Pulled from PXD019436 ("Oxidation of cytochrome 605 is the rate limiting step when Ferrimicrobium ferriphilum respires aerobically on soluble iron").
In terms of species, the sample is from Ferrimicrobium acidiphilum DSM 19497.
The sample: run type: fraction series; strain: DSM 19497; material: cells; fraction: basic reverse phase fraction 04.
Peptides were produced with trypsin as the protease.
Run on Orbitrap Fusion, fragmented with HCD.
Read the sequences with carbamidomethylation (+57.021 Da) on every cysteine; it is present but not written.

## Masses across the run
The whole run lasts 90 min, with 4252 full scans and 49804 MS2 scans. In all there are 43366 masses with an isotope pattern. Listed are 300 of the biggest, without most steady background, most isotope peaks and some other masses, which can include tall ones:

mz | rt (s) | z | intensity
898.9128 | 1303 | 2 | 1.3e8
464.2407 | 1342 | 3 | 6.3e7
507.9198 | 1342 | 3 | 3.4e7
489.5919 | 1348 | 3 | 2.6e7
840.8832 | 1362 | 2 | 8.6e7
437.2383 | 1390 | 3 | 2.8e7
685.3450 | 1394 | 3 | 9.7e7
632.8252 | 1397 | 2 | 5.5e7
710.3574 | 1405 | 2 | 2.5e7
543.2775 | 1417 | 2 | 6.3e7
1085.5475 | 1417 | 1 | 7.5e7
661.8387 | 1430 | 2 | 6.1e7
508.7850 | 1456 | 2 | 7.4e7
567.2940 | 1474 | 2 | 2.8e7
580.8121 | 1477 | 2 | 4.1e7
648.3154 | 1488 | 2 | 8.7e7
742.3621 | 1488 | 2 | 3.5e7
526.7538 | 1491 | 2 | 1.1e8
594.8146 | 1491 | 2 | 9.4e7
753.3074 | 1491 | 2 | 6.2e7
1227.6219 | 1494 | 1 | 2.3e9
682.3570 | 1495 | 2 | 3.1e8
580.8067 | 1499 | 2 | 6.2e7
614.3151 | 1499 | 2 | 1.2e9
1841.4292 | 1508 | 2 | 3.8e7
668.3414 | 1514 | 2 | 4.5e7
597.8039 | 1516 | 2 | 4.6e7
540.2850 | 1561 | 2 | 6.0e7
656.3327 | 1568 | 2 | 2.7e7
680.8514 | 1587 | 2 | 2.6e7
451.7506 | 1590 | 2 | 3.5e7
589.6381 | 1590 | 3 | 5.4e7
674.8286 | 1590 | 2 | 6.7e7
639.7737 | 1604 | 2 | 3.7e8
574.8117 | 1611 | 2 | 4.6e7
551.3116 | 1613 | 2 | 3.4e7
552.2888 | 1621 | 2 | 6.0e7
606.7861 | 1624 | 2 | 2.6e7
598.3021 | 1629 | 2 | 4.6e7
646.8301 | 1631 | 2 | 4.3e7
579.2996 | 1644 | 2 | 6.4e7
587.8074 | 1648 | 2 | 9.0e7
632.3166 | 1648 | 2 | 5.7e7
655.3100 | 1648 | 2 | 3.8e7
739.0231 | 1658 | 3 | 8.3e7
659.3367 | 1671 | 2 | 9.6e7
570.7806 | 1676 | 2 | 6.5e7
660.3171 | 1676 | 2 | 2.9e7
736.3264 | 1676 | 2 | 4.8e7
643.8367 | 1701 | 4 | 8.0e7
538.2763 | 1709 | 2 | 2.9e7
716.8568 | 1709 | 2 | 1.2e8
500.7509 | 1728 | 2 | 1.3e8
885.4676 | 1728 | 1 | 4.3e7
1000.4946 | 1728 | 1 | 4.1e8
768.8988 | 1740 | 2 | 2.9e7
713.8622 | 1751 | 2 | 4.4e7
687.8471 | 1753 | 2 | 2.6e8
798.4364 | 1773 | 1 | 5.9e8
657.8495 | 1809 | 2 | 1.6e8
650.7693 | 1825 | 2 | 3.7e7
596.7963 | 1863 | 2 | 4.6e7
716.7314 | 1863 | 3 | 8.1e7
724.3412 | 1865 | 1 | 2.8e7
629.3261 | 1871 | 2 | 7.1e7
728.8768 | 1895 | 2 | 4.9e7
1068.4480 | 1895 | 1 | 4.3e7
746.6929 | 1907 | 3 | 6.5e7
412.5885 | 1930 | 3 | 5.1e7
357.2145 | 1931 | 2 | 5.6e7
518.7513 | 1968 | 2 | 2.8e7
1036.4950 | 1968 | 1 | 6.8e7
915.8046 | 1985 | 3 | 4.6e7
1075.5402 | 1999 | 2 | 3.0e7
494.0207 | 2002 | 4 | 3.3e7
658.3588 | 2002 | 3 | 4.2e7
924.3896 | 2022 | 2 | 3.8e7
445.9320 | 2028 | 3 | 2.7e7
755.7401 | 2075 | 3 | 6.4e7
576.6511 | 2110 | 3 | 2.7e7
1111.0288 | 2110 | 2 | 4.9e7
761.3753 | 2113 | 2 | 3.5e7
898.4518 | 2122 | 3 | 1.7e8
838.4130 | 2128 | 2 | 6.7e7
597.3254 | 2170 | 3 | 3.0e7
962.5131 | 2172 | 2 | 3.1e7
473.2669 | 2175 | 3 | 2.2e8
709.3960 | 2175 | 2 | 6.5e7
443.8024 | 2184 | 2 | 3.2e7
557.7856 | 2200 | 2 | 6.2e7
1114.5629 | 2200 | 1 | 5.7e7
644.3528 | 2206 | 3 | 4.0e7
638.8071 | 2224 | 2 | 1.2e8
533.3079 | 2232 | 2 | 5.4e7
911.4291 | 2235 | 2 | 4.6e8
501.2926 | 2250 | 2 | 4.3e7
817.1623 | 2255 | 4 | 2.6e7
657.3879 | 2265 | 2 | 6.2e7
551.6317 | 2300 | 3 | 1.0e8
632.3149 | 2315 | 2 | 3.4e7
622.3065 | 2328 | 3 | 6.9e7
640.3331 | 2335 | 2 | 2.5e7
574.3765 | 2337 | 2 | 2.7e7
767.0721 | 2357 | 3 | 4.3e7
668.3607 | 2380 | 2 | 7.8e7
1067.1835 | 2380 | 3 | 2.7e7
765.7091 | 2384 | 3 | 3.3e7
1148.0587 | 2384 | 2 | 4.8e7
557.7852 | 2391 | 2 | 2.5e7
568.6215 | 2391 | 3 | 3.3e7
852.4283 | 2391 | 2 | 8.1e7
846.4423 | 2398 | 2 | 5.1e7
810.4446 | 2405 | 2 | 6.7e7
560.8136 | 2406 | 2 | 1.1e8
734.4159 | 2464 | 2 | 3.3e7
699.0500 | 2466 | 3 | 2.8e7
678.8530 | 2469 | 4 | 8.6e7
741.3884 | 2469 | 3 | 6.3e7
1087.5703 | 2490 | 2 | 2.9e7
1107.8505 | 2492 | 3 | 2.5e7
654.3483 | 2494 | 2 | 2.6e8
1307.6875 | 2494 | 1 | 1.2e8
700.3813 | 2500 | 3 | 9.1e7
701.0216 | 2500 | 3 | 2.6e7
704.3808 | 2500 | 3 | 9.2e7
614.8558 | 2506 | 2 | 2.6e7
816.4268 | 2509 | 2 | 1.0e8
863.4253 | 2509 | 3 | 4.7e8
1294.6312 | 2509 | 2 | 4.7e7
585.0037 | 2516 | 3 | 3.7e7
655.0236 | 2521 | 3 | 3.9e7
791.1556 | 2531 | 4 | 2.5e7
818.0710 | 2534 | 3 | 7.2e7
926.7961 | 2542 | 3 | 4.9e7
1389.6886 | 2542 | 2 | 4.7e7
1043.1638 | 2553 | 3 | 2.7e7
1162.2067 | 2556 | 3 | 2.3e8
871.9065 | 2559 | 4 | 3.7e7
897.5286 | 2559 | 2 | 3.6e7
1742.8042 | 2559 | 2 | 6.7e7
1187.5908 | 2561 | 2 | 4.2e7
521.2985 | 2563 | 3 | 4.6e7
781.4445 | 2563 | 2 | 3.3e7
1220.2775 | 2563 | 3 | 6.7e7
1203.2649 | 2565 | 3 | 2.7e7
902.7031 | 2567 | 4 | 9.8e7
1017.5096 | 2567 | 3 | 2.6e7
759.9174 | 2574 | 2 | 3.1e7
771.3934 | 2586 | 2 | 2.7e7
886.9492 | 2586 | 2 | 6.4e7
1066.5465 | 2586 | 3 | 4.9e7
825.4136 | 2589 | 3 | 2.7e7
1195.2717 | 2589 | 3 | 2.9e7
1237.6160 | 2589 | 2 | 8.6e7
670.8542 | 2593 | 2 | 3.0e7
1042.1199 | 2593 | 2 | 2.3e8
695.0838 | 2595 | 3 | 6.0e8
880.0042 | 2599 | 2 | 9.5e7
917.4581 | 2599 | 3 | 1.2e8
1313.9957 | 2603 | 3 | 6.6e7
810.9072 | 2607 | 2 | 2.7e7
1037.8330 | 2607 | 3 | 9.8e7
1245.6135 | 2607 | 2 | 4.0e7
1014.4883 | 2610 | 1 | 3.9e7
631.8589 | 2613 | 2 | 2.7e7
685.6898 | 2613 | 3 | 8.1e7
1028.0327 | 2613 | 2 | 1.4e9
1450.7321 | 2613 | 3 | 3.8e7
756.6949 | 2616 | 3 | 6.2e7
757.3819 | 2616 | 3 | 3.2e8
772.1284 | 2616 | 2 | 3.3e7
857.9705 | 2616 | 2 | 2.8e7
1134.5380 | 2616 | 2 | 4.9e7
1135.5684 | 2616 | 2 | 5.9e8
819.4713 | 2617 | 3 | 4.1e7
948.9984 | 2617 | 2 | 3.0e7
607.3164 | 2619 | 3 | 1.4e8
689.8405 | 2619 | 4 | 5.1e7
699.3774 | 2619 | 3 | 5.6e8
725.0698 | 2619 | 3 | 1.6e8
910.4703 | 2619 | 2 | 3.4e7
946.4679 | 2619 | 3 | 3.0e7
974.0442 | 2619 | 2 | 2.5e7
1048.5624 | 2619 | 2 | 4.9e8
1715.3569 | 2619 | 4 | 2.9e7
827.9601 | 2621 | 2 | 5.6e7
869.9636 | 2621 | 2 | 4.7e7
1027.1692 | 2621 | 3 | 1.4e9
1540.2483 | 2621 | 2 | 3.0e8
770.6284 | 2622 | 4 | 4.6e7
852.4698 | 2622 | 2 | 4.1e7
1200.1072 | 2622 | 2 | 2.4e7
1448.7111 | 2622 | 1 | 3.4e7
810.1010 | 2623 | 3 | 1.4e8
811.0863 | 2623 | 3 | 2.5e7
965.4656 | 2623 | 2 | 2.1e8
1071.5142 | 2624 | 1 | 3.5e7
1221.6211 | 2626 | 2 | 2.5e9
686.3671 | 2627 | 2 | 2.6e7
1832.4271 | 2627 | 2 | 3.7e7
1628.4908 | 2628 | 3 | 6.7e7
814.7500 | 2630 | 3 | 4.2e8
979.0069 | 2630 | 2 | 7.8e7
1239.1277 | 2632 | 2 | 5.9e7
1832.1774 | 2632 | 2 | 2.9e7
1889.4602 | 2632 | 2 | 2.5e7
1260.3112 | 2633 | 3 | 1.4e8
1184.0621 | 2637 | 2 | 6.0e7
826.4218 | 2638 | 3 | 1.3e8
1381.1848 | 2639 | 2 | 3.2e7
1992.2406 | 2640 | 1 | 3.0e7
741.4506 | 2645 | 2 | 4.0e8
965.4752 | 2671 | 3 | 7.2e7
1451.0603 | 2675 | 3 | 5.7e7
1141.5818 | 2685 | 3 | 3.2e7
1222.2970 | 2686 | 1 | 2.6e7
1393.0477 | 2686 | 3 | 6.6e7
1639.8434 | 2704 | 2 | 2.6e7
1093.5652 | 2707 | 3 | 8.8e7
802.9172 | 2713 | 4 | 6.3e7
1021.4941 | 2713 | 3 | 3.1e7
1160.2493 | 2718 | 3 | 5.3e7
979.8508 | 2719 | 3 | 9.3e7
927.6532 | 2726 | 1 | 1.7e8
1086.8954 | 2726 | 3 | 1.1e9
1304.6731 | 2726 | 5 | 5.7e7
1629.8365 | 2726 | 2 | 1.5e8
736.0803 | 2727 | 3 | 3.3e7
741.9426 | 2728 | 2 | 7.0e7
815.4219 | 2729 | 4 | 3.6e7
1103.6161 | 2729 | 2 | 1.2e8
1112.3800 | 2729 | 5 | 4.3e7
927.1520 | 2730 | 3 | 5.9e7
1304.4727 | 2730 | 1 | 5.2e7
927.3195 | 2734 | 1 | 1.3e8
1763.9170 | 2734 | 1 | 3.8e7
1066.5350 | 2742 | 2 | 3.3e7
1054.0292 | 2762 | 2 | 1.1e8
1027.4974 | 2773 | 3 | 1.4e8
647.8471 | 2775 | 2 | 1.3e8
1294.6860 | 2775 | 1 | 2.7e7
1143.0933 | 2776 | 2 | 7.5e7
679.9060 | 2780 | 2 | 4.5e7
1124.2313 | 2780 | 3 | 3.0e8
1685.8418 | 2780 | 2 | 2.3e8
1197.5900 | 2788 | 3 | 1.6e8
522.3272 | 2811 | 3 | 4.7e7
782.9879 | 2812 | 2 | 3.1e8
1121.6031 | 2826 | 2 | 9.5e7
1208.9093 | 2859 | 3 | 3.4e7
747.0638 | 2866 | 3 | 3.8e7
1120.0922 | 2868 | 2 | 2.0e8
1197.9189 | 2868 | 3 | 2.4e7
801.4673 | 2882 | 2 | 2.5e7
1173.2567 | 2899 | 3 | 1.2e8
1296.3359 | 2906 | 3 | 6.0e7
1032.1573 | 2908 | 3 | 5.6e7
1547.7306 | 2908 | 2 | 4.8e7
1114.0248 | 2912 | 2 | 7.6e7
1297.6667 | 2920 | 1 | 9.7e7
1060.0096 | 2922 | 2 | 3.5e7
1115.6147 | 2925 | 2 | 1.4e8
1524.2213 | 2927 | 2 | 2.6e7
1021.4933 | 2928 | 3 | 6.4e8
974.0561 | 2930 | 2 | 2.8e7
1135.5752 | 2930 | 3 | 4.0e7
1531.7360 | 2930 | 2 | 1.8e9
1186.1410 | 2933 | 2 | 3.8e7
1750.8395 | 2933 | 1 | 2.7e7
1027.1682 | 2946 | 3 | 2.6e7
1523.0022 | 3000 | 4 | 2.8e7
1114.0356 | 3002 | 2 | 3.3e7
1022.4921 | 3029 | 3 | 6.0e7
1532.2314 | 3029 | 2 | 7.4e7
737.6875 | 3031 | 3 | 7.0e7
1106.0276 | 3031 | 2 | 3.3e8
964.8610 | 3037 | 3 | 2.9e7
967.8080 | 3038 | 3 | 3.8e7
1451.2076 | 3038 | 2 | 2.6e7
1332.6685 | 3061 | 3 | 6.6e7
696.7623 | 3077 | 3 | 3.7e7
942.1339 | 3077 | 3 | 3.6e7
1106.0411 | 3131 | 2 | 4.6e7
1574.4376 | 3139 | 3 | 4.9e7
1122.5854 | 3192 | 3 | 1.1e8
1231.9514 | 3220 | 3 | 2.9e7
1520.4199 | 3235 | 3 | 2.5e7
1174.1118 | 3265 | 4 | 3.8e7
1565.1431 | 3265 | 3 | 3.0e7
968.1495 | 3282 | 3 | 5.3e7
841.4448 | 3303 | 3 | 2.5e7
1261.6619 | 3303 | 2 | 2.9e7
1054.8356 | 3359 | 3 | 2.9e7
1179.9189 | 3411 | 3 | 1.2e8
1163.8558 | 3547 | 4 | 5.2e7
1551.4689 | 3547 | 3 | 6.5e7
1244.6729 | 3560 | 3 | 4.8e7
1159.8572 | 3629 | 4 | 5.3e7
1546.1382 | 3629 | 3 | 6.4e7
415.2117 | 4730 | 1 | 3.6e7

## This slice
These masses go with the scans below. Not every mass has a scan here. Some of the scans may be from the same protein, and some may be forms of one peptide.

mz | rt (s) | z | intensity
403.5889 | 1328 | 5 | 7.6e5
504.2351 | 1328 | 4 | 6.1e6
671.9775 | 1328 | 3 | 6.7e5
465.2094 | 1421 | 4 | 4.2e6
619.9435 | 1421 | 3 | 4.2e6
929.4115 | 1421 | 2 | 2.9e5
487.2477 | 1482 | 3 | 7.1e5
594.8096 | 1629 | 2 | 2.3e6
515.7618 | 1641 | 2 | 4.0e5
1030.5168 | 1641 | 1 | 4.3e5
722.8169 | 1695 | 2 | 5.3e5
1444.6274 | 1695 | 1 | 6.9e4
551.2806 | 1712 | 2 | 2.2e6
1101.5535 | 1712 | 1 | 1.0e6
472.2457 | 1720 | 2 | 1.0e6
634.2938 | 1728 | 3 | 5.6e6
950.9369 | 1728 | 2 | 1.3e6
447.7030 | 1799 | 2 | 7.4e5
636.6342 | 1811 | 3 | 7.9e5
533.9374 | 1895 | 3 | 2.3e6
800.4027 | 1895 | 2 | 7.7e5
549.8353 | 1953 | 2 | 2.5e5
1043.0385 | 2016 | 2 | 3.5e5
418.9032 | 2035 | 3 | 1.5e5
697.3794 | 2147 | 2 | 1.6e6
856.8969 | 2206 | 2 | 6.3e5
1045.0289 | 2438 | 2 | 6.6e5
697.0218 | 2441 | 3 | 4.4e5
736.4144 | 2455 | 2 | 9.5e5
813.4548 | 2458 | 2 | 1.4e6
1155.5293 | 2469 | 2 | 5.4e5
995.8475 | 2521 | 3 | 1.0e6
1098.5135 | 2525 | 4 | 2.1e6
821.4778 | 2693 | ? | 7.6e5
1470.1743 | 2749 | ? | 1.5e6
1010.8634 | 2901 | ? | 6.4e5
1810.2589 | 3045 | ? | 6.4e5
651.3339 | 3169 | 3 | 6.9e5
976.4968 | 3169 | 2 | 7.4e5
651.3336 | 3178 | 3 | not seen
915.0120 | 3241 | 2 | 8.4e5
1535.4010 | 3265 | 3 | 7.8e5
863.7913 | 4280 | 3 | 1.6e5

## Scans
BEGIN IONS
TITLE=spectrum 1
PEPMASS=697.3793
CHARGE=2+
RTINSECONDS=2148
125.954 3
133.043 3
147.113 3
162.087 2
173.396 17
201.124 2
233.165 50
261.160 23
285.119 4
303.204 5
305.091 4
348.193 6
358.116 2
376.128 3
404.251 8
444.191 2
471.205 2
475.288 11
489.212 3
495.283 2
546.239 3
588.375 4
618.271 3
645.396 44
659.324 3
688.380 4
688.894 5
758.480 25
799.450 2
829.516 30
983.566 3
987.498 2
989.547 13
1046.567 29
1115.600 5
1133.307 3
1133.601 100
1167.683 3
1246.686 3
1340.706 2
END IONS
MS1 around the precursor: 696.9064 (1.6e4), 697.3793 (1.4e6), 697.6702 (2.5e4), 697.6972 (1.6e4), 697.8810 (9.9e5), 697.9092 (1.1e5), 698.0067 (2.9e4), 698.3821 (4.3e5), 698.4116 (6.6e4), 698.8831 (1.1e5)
Top hit: FLSGCALGLATGVK [0.99]
From: Glycosyltransferase RgtA/B/C/D-like domain-containing protein (FEAC_29130, A0A0D8FQC8)
Marked peaks:
133.043  imm(C(cam))
147.113  y1
201.124  internal LS
233.165  a2
261.160  b2
303.204  y3
305.091  internal SGC
348.193  b3
376.128  internal SGCA
404.251  y4
475.288  y5
588.375  y6
618.271  b6-H2O
645.396  y7
688.380  precursor-H2O(2+)
758.480  y8
829.516  y9
989.547  y10
1046.567  y11
1115.600  y12-H2O
1133.601  y12
1246.686  y13

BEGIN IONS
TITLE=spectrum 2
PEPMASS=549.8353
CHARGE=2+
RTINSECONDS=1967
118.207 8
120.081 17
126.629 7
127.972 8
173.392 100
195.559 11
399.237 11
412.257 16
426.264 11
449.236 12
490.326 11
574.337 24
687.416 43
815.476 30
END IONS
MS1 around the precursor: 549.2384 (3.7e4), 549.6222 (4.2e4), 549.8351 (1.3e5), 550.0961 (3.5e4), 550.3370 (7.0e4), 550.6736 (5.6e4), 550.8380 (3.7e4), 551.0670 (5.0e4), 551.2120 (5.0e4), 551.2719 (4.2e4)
Top hit: LGLQLQVTAR [0.90]
From: Glycosyltransferase RgtA/B/C/D-like domain-containing protein (FEAC_29130, A0A0D8FQC8)
Marked peaks:
399.237  y7-H2O(2+)
412.257  b4
574.337  y5
687.416  y6
815.476  y7

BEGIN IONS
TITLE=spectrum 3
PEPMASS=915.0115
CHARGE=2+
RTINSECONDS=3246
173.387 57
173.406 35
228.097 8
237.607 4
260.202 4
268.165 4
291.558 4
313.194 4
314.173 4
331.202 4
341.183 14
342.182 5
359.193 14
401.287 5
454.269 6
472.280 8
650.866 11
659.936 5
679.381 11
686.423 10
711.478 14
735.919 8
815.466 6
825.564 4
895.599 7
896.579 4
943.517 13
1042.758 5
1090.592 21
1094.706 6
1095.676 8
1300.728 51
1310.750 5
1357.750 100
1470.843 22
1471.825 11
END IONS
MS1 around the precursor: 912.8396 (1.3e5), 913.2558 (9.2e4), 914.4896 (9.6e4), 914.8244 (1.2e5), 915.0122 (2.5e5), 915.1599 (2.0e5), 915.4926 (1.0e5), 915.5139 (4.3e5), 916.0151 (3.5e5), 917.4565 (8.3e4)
Top hit: SASLLGPIFQEGLDLLR [0.99]
From: Protoporphyrinogen oxidase (hemY, A0A0D8FXA6)
Marked peaks:
228.097  b3-H2O
268.165  internal LGP
341.183  b4-H2O
359.193  b4
401.287  y3
454.269  b5-H2O
472.280  b5
650.866  y11(2+)
679.381  y12(2+)
686.423  y6
735.919  y13(2+)
815.466  y7
943.517  y8
1090.592  y9
1300.728  y11
1357.750  y12
1470.843  y13

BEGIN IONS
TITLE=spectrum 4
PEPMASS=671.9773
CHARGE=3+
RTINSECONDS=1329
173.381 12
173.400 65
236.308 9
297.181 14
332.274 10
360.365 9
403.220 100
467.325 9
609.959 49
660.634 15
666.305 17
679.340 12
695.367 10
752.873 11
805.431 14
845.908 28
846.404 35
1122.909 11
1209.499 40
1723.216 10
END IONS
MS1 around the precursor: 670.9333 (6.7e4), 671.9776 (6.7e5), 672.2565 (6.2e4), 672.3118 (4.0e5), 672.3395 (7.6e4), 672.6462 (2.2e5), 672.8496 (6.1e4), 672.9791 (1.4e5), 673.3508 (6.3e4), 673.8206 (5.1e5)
Top hit: GEHGEFHGVSGDPDYVRR [0.90]
From: General stress protein 69 (yhdN3, A0A0D8FR33)
Marked peaks:
297.181  y4(2+)
403.220  y6(2+)
609.959  y16(3+)
666.305  precursor-NH3(3+)
679.340  y12(2+)
752.873  y13(2+)
805.431  y6
845.908  y15(2+)
846.404  y15(2+) iso1
1209.499  b12

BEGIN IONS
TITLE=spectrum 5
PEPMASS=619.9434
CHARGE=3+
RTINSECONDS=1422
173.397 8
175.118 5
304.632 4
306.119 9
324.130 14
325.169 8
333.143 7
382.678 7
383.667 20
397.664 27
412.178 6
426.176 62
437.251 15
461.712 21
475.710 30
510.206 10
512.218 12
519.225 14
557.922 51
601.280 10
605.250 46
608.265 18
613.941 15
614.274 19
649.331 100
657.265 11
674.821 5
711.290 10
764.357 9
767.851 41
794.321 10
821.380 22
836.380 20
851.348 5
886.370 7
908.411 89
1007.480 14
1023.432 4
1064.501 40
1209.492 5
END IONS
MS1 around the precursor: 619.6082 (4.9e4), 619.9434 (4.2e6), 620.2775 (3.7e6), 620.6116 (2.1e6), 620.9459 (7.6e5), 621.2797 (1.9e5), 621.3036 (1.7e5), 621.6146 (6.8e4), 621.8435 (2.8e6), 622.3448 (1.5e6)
Compared with scan 4, this peptide measures about 156.10 Da lighter. Shared peaks include scan 4's b12. Moved by the same mass, divided by the ion's charge: that scan's y6 to 649.331 (y5 here), y6(2+) to 325.169 (y5(2+) here), y12(2+) to 601.280 (y11(2+) here), y13(2+) to 674.821 (y12(2+) here), y15(2+) to 767.851 (y14(2+) here).
Top hit: GEHGEFHGVSGDPDYVR [0.99]
From: General stress protein 69 (yhdN3, A0A0D8FR33)
Marked peaks:
175.118  y1
306.119  b3-H2O
324.130  b3
325.169  y5(2+)
397.664  b7(2+)
426.176  b8(2+)
437.251  y3
475.710  b9(2+)
519.225  b10(2+)
557.922  y15(3+)
601.280  y11(2+)
605.250  b12(2+)
613.941  precursor-H2O(3+)
614.274  precursor-NH3(3+)
649.331  y5
657.265  b6
674.821  y12(2+)
711.290  b14(2+)
764.357  y6
767.851  y14(2+)
794.321  b7
821.380  y7
836.380  y15(2+)
851.348  b8
908.411  y8
1007.480  y9
1064.501  y10
1209.492  b12

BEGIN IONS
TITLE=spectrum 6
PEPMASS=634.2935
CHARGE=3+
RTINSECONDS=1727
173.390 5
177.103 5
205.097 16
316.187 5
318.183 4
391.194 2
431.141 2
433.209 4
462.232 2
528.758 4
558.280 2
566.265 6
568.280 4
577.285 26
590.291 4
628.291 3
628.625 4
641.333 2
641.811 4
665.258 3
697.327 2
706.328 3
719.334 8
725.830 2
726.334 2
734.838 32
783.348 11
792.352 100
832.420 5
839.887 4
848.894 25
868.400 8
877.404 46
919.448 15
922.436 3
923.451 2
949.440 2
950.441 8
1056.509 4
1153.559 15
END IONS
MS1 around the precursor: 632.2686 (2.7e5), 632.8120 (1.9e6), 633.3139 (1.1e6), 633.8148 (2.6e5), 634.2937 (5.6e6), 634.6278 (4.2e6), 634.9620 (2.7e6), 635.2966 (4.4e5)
Top hit: FGLN[+0.9840]GEEPHSIEQASER [0.99]
From: RNA polymerase sigma factor SigB (sigB, A0A0D8FSN5)
Marked peaks:
177.103  a2
205.097  b2
318.183  b3
391.194  y3
431.141  internal N[+0.9840]GEE
433.209  b4
462.232  y4
528.758  y9(2+)
566.265  y15(3+)
568.280  y10-H2O(2+)
577.285  y10(2+)
590.291  y5
628.291  precursor-H2O(3+)
628.625  precursor-NH3(3+)
641.811  y11(2+)
697.327  y12-H2O(2+)
706.328  y12(2+)
719.334  y6
725.830  y13-H2O(2+)
726.334  y13-H2O(2+) iso1
734.838  y13(2+)
783.348  y14-H2O(2+)
792.352  y14(2+)
832.420  y7
839.887  y15-H2O(2+)
848.894  y15(2+)
868.400  y16-H2O(2+)
877.404  y16(2+)
919.448  y8
1056.509  y9
1153.559  y10

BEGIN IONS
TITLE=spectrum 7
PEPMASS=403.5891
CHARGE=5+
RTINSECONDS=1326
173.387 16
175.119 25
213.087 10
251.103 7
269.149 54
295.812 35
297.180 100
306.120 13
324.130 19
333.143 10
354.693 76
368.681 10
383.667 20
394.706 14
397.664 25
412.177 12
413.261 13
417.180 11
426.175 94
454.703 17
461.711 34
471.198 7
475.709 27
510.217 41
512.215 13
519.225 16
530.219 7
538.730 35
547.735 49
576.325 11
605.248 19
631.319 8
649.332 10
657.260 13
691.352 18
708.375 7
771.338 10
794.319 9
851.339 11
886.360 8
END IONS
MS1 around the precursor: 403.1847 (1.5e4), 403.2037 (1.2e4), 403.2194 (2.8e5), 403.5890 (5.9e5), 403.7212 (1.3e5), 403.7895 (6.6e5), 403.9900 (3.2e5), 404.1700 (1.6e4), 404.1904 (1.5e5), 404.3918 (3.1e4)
Against scan 5, the neutral mass is about 156.10 Da heavier. The peaks in common include that scan's b7, b7(2+), b8, b8(2+), b9(2+), b10(2+), b12(2+) and y1.
Top hit: GEHGEFHGVSGDPDYVRR [0.99]
From: General stress protein 69 (yhdN3, A0A0D8FR33)
Marked peaks:
175.119  y1
213.087  internal DP
269.149  y6(3+)
297.180  y4(2+)
306.120  b3-H2O
324.130  b3
354.693  y5(2+)
394.706  y6-NH3(2+)
397.664  b7(2+)
413.261  y3-NH3
426.175  b8(2+)
471.198  internal HGEF
475.709  b9(2+)
510.217  b10-H2O(2+)
519.225  b10(2+)
538.730  b11-H2O(2+)
547.735  b11(2+)
576.325  y4-NH3
605.248  b12(2+)
631.319  internal PDYVR
657.260  b6
691.352  y5-NH3
708.375  y5
794.319  b7
851.339  b8

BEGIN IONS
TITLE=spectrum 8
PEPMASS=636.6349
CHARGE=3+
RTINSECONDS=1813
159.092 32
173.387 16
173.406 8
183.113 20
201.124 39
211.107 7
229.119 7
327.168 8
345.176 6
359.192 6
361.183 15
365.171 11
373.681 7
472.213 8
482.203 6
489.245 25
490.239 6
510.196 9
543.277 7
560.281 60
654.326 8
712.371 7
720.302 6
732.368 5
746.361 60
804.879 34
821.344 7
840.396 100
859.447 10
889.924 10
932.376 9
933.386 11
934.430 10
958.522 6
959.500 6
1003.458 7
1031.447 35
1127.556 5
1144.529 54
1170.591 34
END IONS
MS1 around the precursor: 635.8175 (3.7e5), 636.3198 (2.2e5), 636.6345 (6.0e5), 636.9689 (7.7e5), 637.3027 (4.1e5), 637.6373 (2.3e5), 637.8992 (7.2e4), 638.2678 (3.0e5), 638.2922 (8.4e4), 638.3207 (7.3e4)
Top hit: EVADGEHPDVLWAQGER [0.99]
From: DNA polymerase III subunit tau (dnaX1, A0A0D8FXG8)
Marked peaks:
159.092  imm(W)
201.124  a2
211.107  b2-H2O
229.119  b2
361.183  y3
365.171  y6-NH3(2+)
373.681  y6(2+)
472.213  b5
489.245  y4
560.281  y5
654.326  y11(2+)
720.302  b7-H2O
746.361  y6
804.879  y14(2+)
840.396  y15(2+)
859.447  y7
889.924  y16(2+)
932.376  b9-H2O
958.522  y8
1031.447  b10-H2O
1144.529  b11-H2O
1170.591  y10

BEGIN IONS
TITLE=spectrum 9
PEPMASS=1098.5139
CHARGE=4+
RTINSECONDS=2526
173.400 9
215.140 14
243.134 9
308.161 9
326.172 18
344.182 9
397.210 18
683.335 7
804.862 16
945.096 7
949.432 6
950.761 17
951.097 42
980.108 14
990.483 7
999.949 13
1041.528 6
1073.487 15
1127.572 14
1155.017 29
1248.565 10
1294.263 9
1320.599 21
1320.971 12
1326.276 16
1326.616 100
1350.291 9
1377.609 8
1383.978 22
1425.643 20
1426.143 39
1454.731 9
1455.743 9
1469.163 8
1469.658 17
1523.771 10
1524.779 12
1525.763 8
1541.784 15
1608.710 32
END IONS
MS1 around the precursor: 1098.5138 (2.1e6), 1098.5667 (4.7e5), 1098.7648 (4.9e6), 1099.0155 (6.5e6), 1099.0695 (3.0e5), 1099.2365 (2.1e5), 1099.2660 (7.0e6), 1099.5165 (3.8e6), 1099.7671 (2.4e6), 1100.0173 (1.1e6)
Top hit: ELTAPPFGHFPFLSPNGSSVYFTTSTPGSEETCESDIEKK [0.90]
From: WD40-like Beta Propeller Repeat protein (FEAC_03170, A0A0D8FXK3)
Marked peaks:
215.140  a2
243.134  b2
326.172  b3-H2O
344.182  b3
397.210  b4-H2O
683.335  internal PPFGHF
804.862  y14(2+)
949.432  y17(2+)
950.761  y26(3+)
951.097  y26(3+) iso1
999.949  y18(2+)
1073.487  y19(2+)
1155.017  y20(2+)
1326.276  y36(3+)
1425.643  y26(2+)
1426.143  y26(2+) iso1
1469.163  y27(2+)
1469.658  y27(2+) iso1
1523.771  b14-H2O
1524.779  b14-H2O iso1
1541.784  b14
1608.710  y14

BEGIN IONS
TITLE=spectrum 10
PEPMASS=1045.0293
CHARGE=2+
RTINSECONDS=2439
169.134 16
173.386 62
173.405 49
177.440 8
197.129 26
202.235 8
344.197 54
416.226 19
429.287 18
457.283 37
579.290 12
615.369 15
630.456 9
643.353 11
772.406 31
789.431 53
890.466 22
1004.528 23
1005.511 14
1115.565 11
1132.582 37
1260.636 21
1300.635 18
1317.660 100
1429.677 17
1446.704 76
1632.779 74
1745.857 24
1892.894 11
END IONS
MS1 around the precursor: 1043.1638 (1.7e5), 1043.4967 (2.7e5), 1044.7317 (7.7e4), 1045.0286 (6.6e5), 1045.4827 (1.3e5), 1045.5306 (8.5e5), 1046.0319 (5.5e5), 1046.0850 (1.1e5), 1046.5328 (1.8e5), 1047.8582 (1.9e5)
Top hit: PVFLWEGQQNTPLYSGPR [0.99]
From: Glycosyltransferase RgtA/B/C/D-like domain-containing protein (FEAC_29130, A0A0D8FQC8)
Marked peaks:
169.134  a2
197.129  b2
344.197  b3
416.226  y4
429.287  a4
457.283  b4
579.290  y5
772.406  b6
789.431  y7
890.466  y8
1004.528  y9
1132.582  y10
1260.636  y11
1300.635  b11
1317.660  y12
1429.677  y13-NH3
1446.704  y13
1632.779  y14
1745.857  y15

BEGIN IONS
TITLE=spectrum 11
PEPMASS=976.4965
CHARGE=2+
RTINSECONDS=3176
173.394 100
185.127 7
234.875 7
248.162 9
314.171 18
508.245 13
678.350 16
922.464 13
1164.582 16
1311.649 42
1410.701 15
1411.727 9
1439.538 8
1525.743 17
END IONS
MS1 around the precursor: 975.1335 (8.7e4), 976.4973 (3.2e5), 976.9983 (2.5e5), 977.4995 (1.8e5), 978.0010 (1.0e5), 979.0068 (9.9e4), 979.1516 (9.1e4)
Top hit: LAELDVFNQMLAVMETK [0.99]
From: Hydroxyacylglutathione hydrolase (gloB2, A0A0D8FVA7)
Marked peaks:
185.127  b2
248.162  y2
314.171  b3
508.245  y4
678.350  y6
922.464  y8
1164.582  y10
1311.649  y11
1410.701  y12
1525.743  y13

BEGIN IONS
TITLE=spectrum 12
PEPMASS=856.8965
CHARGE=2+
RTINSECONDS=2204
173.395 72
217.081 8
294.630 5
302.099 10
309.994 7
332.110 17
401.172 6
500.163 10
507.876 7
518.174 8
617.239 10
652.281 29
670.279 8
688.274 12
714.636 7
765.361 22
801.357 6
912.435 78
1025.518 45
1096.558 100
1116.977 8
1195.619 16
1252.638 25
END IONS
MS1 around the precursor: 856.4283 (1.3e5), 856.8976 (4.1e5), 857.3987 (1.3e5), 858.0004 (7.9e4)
Top hit: TDDEGVAIFISDTSDK [0.99]
From: Uncharacterized protein (FEAC_05030, A0A0D8FX19)
Marked peaks:
217.081  b2
302.099  internal DEG
332.110  b3
500.163  b5-H2O
518.174  b5
617.239  b6
652.281  y6
670.279  b7-H2O
688.274  b7
765.361  y7
801.357  b8
912.435  y8
1025.518  y9
1096.558  y10
1195.619  y11
1252.638  y12

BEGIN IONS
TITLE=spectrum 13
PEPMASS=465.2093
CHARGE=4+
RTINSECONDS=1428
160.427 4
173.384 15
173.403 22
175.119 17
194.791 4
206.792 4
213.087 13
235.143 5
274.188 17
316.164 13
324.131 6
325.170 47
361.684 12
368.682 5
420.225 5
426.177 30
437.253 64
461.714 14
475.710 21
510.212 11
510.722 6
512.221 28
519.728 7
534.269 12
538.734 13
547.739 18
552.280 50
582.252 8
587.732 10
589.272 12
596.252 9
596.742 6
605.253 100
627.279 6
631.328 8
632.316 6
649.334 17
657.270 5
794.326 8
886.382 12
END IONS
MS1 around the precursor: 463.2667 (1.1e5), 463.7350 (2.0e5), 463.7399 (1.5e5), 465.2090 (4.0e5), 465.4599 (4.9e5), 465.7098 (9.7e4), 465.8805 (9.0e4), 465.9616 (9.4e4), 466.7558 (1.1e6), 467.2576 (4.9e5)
Same neutral mass as scan 5, at another charge and at about the same time. Shared peaks include that scan's b7, b8(2+), b9(2+), b12(2+), y1, y3, y5 and y5(2+).
Top hit: GEHGEFHGVSGDPDYVR [0.99]
From: General stress protein 69 (yhdN3, A0A0D8FR33)
Marked peaks:
175.119  y1
213.087  internal DP
274.188  y2
316.164  y5-H2O(2+)
324.131  b3
325.170  y5(2+)
420.225  y3-NH3
426.177  b8(2+)
437.253  y3
475.710  b9(2+)
534.269  y4-H2O
538.734  b11-H2O(2+)
547.739  b11(2+)
552.280  y4
596.252  b12-H2O(2+)
605.253  b12(2+)
631.328  y5-H2O
649.334  y5
657.270  b6
794.326  b7

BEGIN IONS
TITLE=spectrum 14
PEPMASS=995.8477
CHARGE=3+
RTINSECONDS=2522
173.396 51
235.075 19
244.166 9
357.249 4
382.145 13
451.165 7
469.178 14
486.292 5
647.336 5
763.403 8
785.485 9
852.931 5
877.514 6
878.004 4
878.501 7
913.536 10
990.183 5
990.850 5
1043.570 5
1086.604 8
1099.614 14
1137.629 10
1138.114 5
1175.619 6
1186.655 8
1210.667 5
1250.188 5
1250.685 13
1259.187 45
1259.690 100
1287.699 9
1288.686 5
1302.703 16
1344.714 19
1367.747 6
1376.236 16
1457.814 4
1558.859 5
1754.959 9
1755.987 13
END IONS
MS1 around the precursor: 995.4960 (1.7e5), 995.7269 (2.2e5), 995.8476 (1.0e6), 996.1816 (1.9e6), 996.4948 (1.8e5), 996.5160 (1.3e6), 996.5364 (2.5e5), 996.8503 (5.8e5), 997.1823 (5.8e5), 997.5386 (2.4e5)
Top hit: SM[+15.9949]FSPFTSTTKPVTLGTSWQTVVELPK [0.99]
From: Lipoprotein LpqB (FEAC_15560, A0A0D8FWJ0)
Marked peaks:
235.075  b2
244.166  y2
357.249  y3
382.145  b3
451.165  b4-H2O
469.178  b4
486.292  y4
785.485  y7
878.004  y16(2+)
878.501  y16(2+) iso1
913.536  y8
990.183  precursor-NH3(3+)
1086.604  y20(2+)
1099.614  y9
1186.655  y10
1210.667  y22(2+)
1250.188  y23-H2O(2+)
1250.685  y23-NH3(2+)
1259.187  y23(2+)
1259.690  y23(2+) iso1
1287.699  y11
1302.703  y24(2+)
1344.714  y12
1367.747  y25-NH3(2+)
1376.236  y25(2+)
1457.814  y13
1558.859  y14
1754.959  y16

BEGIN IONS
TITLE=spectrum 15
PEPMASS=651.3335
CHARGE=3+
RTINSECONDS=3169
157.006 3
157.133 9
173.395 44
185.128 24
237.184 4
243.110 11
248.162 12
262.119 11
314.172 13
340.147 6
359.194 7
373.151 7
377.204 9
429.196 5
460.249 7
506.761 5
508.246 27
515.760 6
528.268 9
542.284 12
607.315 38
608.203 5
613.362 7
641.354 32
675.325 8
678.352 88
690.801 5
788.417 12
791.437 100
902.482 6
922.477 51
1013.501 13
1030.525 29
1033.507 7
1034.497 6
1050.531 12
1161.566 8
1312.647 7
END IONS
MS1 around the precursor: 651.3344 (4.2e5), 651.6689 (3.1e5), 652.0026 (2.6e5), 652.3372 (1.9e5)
The same neutral mass as scan 11, at another charge and at about the same time. Recurring here: that scan's b2, b3, y2, y4, y6 and y8.
Top hit: LAELDVFNQMLAVMETK [0.99]
From: Hydroxyacylglutathione hydrolase (gloB2, A0A0D8FVA7)
Marked peaks:
157.133  a2
185.128  b2
243.110  internal NQ
248.162  y2
262.119  internal FN
314.172  b3
359.194  y3-H2O
377.204  y3
429.196  internal AELD
508.246  y4
542.284  b5
607.315  y5
613.362  a6
641.354  b6
678.352  y6
788.417  b7
791.437  y7
922.477  y8
1013.501  b9-NH3
1030.525  b9
1033.507  y9-NH3
1050.531  y9
1161.566  b10

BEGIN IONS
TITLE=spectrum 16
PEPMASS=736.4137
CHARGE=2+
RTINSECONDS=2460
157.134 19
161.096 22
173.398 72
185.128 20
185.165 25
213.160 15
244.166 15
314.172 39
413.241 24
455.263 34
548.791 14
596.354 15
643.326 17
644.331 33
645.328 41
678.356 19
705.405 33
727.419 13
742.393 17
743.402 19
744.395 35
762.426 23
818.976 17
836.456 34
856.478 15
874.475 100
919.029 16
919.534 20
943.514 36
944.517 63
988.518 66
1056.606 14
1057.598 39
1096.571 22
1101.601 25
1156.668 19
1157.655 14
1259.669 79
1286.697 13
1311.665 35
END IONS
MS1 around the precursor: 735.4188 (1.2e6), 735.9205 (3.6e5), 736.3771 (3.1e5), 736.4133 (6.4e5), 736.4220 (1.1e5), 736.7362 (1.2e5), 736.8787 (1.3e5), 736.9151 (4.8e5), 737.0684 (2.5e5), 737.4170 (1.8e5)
Top hit: VLGTLNPVAMLSEK [0.90]
From: Cysteine desulfurase (sufS, A0A0D8FY97)
Marked peaks:
185.165  a2
213.160  b2
678.356  y6
727.419  precursor-H2O(2+)
874.475  y8
988.518  y9
1101.601  y10
1259.669  y12

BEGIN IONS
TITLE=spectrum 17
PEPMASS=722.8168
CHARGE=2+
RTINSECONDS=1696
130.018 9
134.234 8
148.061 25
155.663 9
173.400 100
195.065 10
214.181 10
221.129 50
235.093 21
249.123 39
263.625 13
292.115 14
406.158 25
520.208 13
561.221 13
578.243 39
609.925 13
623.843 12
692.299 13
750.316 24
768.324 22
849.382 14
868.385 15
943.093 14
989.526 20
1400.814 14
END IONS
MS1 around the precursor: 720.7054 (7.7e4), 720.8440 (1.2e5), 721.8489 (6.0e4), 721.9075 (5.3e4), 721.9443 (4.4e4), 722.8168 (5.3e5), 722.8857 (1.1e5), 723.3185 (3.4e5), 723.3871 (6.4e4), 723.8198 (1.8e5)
Top hit: TFVDSM[+15.9949]AVTANGSE [0.99]
From: WD40-like Beta Propeller Repeat protein (FEAC_03170, A0A0D8FXK3)
Marked peaks:
148.061  y1
221.129  a2
235.093  y2
249.123  b2
292.115  y3
406.158  y4
561.221  y6-NH3
578.243  y6
750.316  b7-H2O
768.324  b7
849.382  b8-H2O

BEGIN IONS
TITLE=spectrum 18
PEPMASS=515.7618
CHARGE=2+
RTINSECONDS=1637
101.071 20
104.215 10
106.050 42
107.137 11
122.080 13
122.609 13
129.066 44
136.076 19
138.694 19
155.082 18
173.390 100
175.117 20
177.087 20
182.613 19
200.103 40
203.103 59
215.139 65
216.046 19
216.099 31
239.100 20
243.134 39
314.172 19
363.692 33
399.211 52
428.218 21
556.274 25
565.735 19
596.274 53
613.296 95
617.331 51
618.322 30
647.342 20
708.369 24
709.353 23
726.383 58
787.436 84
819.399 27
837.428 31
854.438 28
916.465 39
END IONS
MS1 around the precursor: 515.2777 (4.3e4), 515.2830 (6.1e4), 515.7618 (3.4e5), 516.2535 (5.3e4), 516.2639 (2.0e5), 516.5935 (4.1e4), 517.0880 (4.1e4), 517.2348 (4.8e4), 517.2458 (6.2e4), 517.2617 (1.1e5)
Top hit: QALDQGLAGAS [0.99]
From: Uncharacterized protein (FEAC_05030, A0A0D8FX19)
Marked peaks:
101.071  a1
106.050  y1
177.087  y2
200.103  b2
216.099  y3-H2O
428.218  b4
556.274  b5
596.274  b6-NH3
613.296  b6
708.369  b7-H2O
709.353  b7-NH3
726.383  b7
854.438  b9

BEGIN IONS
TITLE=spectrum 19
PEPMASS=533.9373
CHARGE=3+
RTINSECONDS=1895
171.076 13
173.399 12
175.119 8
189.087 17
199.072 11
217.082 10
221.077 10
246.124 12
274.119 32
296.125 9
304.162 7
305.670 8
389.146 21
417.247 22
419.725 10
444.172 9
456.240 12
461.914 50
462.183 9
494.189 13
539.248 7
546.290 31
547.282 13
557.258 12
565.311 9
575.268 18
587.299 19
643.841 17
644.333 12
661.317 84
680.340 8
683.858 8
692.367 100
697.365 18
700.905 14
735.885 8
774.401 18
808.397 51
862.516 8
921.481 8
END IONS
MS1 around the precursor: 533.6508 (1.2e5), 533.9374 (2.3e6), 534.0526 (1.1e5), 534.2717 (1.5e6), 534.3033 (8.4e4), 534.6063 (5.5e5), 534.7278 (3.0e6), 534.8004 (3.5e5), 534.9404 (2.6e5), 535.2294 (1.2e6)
Top hit: ESPLRDQLDELER [0.99]
From: Hydroxyacylglutathione hydrolase (gloB2, A0A0D8FVA7)
Marked peaks:
175.119  y1
189.087  a2
199.072  b2-H2O
217.082  b2
296.125  b3-H2O
304.162  y2
417.247  y3
461.914  y11(3+)
546.290  y4
565.311  b5-H2O
587.299  y9(2+)
643.841  y10(2+)
661.317  y5
680.340  b6-H2O
683.858  y11-NH3(2+)
692.367  y11(2+)
735.885  y12(2+)
774.401  y6
808.397  b7-H2O
921.481  b8-H2O

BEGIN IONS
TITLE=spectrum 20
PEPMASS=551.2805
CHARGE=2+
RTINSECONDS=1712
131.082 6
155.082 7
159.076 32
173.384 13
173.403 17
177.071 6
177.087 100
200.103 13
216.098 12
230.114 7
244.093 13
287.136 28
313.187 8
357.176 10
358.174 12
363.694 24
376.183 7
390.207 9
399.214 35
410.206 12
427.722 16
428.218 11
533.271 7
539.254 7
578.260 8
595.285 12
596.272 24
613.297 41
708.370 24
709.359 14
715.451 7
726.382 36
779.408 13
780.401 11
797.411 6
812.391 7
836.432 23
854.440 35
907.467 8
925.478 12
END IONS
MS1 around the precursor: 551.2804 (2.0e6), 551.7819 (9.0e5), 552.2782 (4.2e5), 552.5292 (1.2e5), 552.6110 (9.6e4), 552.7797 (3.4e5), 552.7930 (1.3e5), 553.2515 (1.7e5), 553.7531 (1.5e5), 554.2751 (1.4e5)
Relative to scan 18, this peptide measures about 71.04 Da heavier. The peaks in common include that scan's b2, b4, b6, b7 and b9. Moved by the same mass: that scan's y1 to 177.087 (y2 here).
Top hit: QALDQGLAGASA [0.99]
From: Uncharacterized protein (FEAC_05030, A0A0D8FX19)
Marked peaks:
159.076  y2-H2O
177.087  y2
200.103  b2
216.098  internal GAS
230.114  y3-H2O
244.093  internal DQ
287.136  y4-H2O
313.187  b3
357.176  internal LDQ
358.174  y5-H2O
376.183  y5
410.206  b4-H2O
428.218  b4
539.254  b5-NH3
595.285  b6-H2O
596.272  b6-NH3
613.297  b6
708.370  b7-H2O
709.359  b7-NH3
726.382  b7
779.408  b8-H2O
780.401  b8-NH3
797.411  b8
836.432  b9-H2O
854.440  b9
907.467  b10-H2O
925.478  b10

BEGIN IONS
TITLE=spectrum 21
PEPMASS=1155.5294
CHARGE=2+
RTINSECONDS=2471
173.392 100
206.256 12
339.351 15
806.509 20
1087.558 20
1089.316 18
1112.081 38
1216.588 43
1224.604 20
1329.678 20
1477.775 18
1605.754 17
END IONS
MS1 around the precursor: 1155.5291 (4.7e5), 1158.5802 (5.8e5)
Top hit: QAGFDDAEFIEAQ[+0.9840]DGVEALQR [0.30]; or QAGFDDAEFIEAQDGVEALQ[+0.9840]R [0.25]; or none of these [0.45]
From: Response regulatory domain-containing protein (FEAC_12440, A0A0D8FUG8), if the peptide is right
Marked peaks (best match):
1087.558  y10
1216.588  y11
1329.678  y12
1605.754  y14

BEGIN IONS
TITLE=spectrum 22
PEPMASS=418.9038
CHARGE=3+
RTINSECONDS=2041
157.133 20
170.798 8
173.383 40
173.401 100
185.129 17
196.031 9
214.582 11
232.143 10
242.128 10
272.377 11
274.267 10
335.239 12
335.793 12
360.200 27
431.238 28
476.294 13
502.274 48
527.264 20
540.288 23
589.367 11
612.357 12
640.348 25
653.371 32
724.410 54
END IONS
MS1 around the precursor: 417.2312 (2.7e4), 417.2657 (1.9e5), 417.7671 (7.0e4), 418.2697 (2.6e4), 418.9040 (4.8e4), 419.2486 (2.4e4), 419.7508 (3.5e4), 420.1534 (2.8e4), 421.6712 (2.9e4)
Top hit: FHLELLAAQGR [0.99]
From: Hydroxyacylglutathione hydrolase (gloB2, A0A0D8FVA7)
Marked peaks:
232.143  y2
360.200  y3
431.238  y4
502.274  y5
527.264  b4
612.357  a5
640.348  b5

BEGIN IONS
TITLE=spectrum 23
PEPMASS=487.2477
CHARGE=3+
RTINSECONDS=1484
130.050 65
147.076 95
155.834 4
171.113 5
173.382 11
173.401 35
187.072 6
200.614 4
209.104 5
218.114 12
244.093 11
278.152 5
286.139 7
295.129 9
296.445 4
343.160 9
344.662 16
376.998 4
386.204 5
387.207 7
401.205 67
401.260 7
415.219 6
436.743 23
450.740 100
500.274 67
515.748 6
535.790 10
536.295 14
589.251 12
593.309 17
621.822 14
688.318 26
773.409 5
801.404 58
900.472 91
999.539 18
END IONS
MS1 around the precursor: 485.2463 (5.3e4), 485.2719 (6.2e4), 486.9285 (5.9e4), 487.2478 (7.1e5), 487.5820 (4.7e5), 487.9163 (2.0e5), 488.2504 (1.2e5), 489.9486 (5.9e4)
Top hit: AHQHDVLVVADGAQ [0.99]
From: Cysteine desulfurase (sufS, A0A0D8FY97)
Marked peaks:
130.050  y1-NH3
147.076  y1
171.113  internal VA
187.072  internal AD
209.104  b2
218.114  y2
244.093  internal ADG
286.139  internal VAD
295.129  b5(2+)
343.160  internal VADG
344.662  b6(2+)
401.205  b7(2+)
450.740  b8(2+)
500.274  b9(2+)
535.790  b10(2+)
589.251  b5
593.309  b11(2+)
621.822  b12(2+)
688.318  b6
773.409  a7
801.404  b7
900.472  b8
999.539  b9

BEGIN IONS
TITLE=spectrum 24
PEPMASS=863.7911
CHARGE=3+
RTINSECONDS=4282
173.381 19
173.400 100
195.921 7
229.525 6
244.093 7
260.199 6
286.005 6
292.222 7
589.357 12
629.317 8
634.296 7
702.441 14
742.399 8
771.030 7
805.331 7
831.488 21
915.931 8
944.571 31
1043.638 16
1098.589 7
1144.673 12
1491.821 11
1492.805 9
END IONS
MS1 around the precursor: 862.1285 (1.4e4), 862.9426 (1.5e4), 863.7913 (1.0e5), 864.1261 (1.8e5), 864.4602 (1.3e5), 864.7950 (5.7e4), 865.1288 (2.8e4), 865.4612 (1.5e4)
Top hit: ADVQ[+0.9840]TLLDQISEMTVIELSELLK [0.80]; or none of these [0.20]
From: Large ribosomal subunit protein bL12 (rplL, A0A0D8FXJ3), if the peptide is right
Marked peaks:
244.093  internal DQ
260.199  y2
589.357  y5
629.317  b6
702.441  y6
742.399  b7
831.488  y7
944.571  y8
1043.638  y9
1098.589  b10
1144.673  y10
1491.821  y13

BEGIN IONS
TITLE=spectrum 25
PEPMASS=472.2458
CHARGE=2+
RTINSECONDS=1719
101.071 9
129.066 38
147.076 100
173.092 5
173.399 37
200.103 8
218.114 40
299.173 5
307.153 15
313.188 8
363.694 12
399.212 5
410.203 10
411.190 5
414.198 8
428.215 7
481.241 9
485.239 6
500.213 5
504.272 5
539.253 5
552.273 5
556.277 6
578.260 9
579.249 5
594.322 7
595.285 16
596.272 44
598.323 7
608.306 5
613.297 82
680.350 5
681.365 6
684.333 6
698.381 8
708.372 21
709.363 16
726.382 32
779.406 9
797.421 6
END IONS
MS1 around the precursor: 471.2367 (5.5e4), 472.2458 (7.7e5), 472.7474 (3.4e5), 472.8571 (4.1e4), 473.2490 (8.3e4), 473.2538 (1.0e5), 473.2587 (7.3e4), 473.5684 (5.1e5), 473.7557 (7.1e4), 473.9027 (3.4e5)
Compared with scan 18, the neutral mass is about 87.03 Da lighter. Shared peaks include scan 18's b2, b4, b5, b6 and b7.
Top hit: QALDQGLAGA [0.99]
From: Uncharacterized protein (FEAC_05030, A0A0D8FX19)
Marked peaks:
101.071  a1
129.066  y2-H2O
147.076  y2
200.103  b2
218.114  y3
299.173  internal QGL
313.188  b3
410.203  b4-H2O
411.190  b4-NH3
414.198  internal LDQG
428.215  b4
539.253  b5-NH3
556.277  b5
595.285  b6-H2O
596.272  b6-NH3
613.297  b6
698.381  a7
708.372  b7-H2O
709.363  b7-NH3
726.382  b7
779.406  b8-H2O
797.421  b8

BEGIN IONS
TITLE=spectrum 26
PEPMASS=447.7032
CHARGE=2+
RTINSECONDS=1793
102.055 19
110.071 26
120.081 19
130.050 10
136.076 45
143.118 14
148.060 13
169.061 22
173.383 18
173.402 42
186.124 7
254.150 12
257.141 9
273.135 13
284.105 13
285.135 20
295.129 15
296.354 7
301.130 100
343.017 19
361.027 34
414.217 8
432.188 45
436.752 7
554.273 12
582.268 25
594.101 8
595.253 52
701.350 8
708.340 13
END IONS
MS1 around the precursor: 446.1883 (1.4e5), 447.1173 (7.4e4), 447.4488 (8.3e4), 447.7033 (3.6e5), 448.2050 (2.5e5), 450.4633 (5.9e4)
Top hit: EGLYHFE [0.99]
From: Hydroxyacylglutathione hydrolase (gloB2, A0A0D8FVA7)
Marked peaks:
102.055  a1
110.071  imm(H)
120.081  imm(F)
130.050  y1-H2O
136.076  imm(Y)
148.060  y1
169.061  b2-H2O
257.141  internal HF-CO
273.135  internal YH-CO
285.135  internal HF
295.129  y2
301.130  internal YH
414.217  internal LYH
432.188  y3
582.268  b5-H2O
595.253  y4
708.340  y5

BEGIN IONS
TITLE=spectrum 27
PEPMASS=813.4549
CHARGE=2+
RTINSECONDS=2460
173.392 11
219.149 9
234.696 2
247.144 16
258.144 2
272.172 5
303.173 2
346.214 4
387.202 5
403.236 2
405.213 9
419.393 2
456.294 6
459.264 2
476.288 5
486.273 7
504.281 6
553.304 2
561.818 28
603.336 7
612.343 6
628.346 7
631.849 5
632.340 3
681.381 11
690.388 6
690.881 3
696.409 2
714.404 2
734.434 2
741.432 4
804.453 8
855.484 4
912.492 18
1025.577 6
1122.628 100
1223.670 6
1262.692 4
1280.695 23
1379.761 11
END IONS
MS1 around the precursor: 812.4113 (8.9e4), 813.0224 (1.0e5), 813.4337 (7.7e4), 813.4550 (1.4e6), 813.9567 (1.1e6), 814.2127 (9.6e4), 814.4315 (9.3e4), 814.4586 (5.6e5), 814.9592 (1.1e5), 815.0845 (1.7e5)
Top hit: FVVGTPIGNLGDLAPR [0.99]
From: Ribosomal RNA small subunit methyltransferase I (rsmI, A0A0D8FXF7)
Marked peaks:
219.149  a2
247.144  b2
258.144  internal VGT
272.172  y2
346.214  b3
403.236  b4
456.294  y4
476.288  a5
486.273  b5-H2O
504.281  b5
553.304  y5-H2O
561.818  y11(2+)
603.336  y12-H2O(2+)
612.343  y12(2+)
628.346  y6
631.849  y13-H2O(2+)
632.340  y13-NH3(2+)
681.381  y14-H2O(2+)
690.388  y14(2+)
696.409  b7-H2O
741.432  y7
804.453  precursor-H2O(2+)
912.492  y9
1025.577  y10
1122.628  y11
1223.670  y12
1262.692  y13-H2O
1280.695  y13
1379.761  y14

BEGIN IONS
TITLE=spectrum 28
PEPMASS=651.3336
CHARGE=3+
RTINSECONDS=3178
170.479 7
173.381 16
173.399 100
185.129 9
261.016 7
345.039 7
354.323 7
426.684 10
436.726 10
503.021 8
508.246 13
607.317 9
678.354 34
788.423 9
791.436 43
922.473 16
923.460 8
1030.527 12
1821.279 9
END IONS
Same precursor as scan 15 and at about the same time. Shared peaks include that scan's b2, b7, b9, y4, y5, y6, y7 and y8.
Top hit: LAELDVFNQMLAVMETK [0.90]
From: Hydroxyacylglutathione hydrolase (gloB2, A0A0D8FVA7)
Marked peaks:
185.129  b2
508.246  y4
607.317  y5
678.354  y6
788.423  b7
791.436  y7
922.473  y8
1030.527  b9

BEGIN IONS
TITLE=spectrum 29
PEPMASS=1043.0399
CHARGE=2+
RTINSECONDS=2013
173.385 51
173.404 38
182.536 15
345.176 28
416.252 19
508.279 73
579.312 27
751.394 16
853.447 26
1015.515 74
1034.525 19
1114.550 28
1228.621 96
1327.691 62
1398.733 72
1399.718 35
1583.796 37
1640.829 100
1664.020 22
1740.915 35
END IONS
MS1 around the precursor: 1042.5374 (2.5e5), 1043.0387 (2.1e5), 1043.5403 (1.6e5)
Top hit: unidentified

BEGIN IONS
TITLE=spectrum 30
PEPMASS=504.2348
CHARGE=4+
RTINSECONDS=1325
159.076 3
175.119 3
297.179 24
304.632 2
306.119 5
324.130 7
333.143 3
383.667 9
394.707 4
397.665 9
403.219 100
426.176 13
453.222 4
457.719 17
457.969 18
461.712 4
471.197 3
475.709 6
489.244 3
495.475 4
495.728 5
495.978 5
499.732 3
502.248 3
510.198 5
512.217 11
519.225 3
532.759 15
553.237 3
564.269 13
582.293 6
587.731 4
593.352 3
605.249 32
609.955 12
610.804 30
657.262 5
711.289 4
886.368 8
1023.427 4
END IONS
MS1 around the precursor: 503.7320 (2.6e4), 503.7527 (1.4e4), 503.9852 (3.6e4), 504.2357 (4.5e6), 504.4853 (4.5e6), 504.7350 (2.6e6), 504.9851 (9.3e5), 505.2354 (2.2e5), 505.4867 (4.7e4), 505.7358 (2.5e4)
Same neutral mass as scan 4, in a different charge state and at about the same time. Shared peaks include that scan's y4(2+), y6(2+) and y16(3+).
Top hit: GEHGEFHGVSGDPDYVRR [0.99]
From: General stress protein 69 (yhdN3, A0A0D8FR33)
Marked peaks:
159.076  a2
175.119  y1
297.179  y4(2+)
306.119  b3-H2O
324.130  b3
394.707  y6-NH3(2+)
397.665  b7(2+)
403.219  y6(2+)
426.176  b8(2+)
453.222  y12(3+)
457.719  y16(4+)
457.969  y16(4+) iso1
471.197  internal HGEF
475.709  b9(2+)
489.244  y8(2+)
499.732  precursor-H2O(4+)
502.248  y13(3+)
510.198  b5
519.225  b10(2+)
532.759  y9(2+)
564.269  y15(3+)
582.293  y10(2+)
593.352  y4
605.249  b12(2+)
609.955  y16(3+)
610.804  y11(2+)
657.262  b6
711.289  b14(2+)

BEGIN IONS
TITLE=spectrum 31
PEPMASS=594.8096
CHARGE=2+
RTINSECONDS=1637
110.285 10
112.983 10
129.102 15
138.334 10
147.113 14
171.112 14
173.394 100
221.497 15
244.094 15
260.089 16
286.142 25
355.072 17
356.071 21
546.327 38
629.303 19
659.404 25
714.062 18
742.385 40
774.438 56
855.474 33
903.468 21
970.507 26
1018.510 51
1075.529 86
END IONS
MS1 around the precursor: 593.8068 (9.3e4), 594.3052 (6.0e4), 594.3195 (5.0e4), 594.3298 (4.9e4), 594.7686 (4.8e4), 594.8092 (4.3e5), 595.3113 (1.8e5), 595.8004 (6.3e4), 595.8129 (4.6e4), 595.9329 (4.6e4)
Top hit: LGDEDLGTLQK [0.99]
From: HTH-type transcriptional regulator MhqR (mhqR, A0A0D8FR89)
Marked peaks:
129.102  y1-H2O
147.113  y1
171.112  b2
286.142  b3
546.327  y5
659.404  y6
774.438  y7
903.468  y8
1018.510  y9
1075.529  y10

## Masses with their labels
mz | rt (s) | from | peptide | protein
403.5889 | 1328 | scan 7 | GEHGEFHGVSGDPDYVRR | yhdN3
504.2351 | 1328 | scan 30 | GEHGEFHGVSGDPDYVRR | yhdN3
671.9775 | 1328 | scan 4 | GEHGEFHGVSGDPDYVRR | yhdN3
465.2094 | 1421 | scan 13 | GEHGEFHGVSGDPDYVR | yhdN3
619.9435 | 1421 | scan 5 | GEHGEFHGVSGDPDYVR | yhdN3
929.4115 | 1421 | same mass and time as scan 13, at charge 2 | GEHGEFHGVSGDPDYVR | yhdN3
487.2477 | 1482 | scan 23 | AHQHDVLVVADGAQ | sufS
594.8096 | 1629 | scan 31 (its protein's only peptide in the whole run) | LGDEDLGTLQK | mhqR (rests on one peptide)
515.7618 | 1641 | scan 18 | QALDQGLAGAS | Uncharacterized protein (A0A0D8FX19)
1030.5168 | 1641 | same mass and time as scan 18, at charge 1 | QALDQGLAGAS | Uncharacterized protein (A0A0D8FX19)
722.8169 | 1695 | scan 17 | TFVDSM[+15.9949]AVTANGSE | WD40-like Beta Propeller Repeat protein (A0A0D8FXK3)
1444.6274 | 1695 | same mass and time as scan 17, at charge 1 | TFVDSM[+15.9949]AVTANGSE | WD40-like Beta Propeller Repeat protein (A0A0D8FXK3)
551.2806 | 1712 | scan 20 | QALDQGLAGASA | Uncharacterized protein (A0A0D8FX19)
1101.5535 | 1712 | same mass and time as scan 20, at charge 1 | QALDQGLAGASA | Uncharacterized protein (A0A0D8FX19)
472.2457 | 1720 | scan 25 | QALDQGLAGA | Uncharacterized protein (A0A0D8FX19)
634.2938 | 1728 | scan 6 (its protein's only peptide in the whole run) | FGLN[+0.9840]GEEPHSIEQASER | sigB (rests on one peptide)
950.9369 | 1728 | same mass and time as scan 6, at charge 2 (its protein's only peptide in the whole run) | FGLN[+0.9840]GEEPHSIEQASER | sigB (rests on one peptide)
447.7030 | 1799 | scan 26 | EGLYHFE | gloB2
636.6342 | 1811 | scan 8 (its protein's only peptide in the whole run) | EVADGEHPDVLWAQGER | dnaX1 (rests on one peptide)
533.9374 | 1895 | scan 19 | ESPLRDQLDELER | gloB2
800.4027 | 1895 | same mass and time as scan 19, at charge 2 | ESPLRDQLDELER | gloB2
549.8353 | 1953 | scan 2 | LGLQLQVTAR | Glycosyltransferase RgtA/B/C/D-like domain-containing protein (A0A0D8FQC8)
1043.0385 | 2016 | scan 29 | unknown | -
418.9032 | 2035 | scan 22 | FHLELLAAQGR | gloB2
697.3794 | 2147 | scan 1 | FLSGCALGLATGVK | Glycosyltransferase RgtA/B/C/D-like domain-containing protein (A0A0D8FQC8)
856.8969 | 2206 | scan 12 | TDDEGVAIFISDTSDK | Uncharacterized protein (A0A0D8FX19)
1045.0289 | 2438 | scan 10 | PVFLWEGQQNTPLYSGPR | Glycosyltransferase RgtA/B/C/D-like domain-containing protein (A0A0D8FQC8)
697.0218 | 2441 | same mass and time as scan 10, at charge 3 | PVFLWEGQQNTPLYSGPR | Glycosyltransferase RgtA/B/C/D-like domain-containing protein (A0A0D8FQC8)
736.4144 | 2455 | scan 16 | VLGTLNPVAMLSEK | sufS
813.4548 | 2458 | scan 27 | FVVGTPIGNLGDLAPR | rsmI
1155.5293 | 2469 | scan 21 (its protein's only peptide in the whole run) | QAGFDDAEFIEAQ[+0.9840]DGVEALQR (only a guess) | Response regulatory domain-containing protein (A0A0D8FUG8), if the peptide is right (rests on one peptide)
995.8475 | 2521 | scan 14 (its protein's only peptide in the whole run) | SM[+15.9949]FSPFTSTTKPVTLGTSWQTVVELPK | Lipoprotein LpqB (A0A0D8FWJ0) (rests on one peptide)
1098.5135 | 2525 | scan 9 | ELTAPPFGHFPFLSPNGSSVYFTTSTPGSEETCESDIEKK | WD40-like Beta Propeller Repeat protein (A0A0D8FXK3)
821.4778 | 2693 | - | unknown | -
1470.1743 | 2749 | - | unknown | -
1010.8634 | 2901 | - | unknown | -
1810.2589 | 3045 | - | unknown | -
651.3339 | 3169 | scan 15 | LAELDVFNQMLAVMETK | gloB2
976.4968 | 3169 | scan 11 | LAELDVFNQMLAVMETK | gloB2
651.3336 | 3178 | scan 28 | LAELDVFNQMLAVMETK | gloB2
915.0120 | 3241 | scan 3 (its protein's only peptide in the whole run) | SASLLGPIFQEGLDLLR | hemY (rests on one peptide)
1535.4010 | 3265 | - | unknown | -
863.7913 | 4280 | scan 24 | ADVQ[+0.9840]TLLDQISEMTVIELSELLK (uncertain) | rplL, if the peptide is right

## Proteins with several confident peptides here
- Scans 1, 2 and 10: 3 peptides of Glycosyltransferase RgtA/B/C/D-like domain-containing protein (FEAC_29130, A0A0D8FQC8). These scans cover residues 278-291, 668-677 and 689-706 of its 767 residues.
- Scans 4, 5, 7, 13 and 30: 2 peptides of General stress protein 69 (yhdN3, A0A0D8FR33). These scans cover residues 87-104 of its 326 residues.
- Scans 9 and 17: 2 peptides of WD40-like Beta Propeller Repeat protein (FEAC_03170, A0A0D8FXK3). These scans cover residues 72-111 and 174-187 of its 331 residues.
- Scans 11, 15, 19, 22, 26 and 28: 4 peptides of Hydroxyacylglutathione hydrolase (gloB2, A0A0D8FVA7). These scans cover residues 124-136, 301-328 and 335-341 of its 344 residues.
- Scans 12, 18, 20 and 25: 4 peptides of Uncharacterized protein (FEAC_05030, A0A0D8FX19). These scans cover residues 28-39 and 61-76 of its 104 residues.
- Scans 16 and 23: 2 peptides of Cysteine desulfurase (sufS, A0A0D8FY97). These scans cover residues 181-208 of its 416 residues.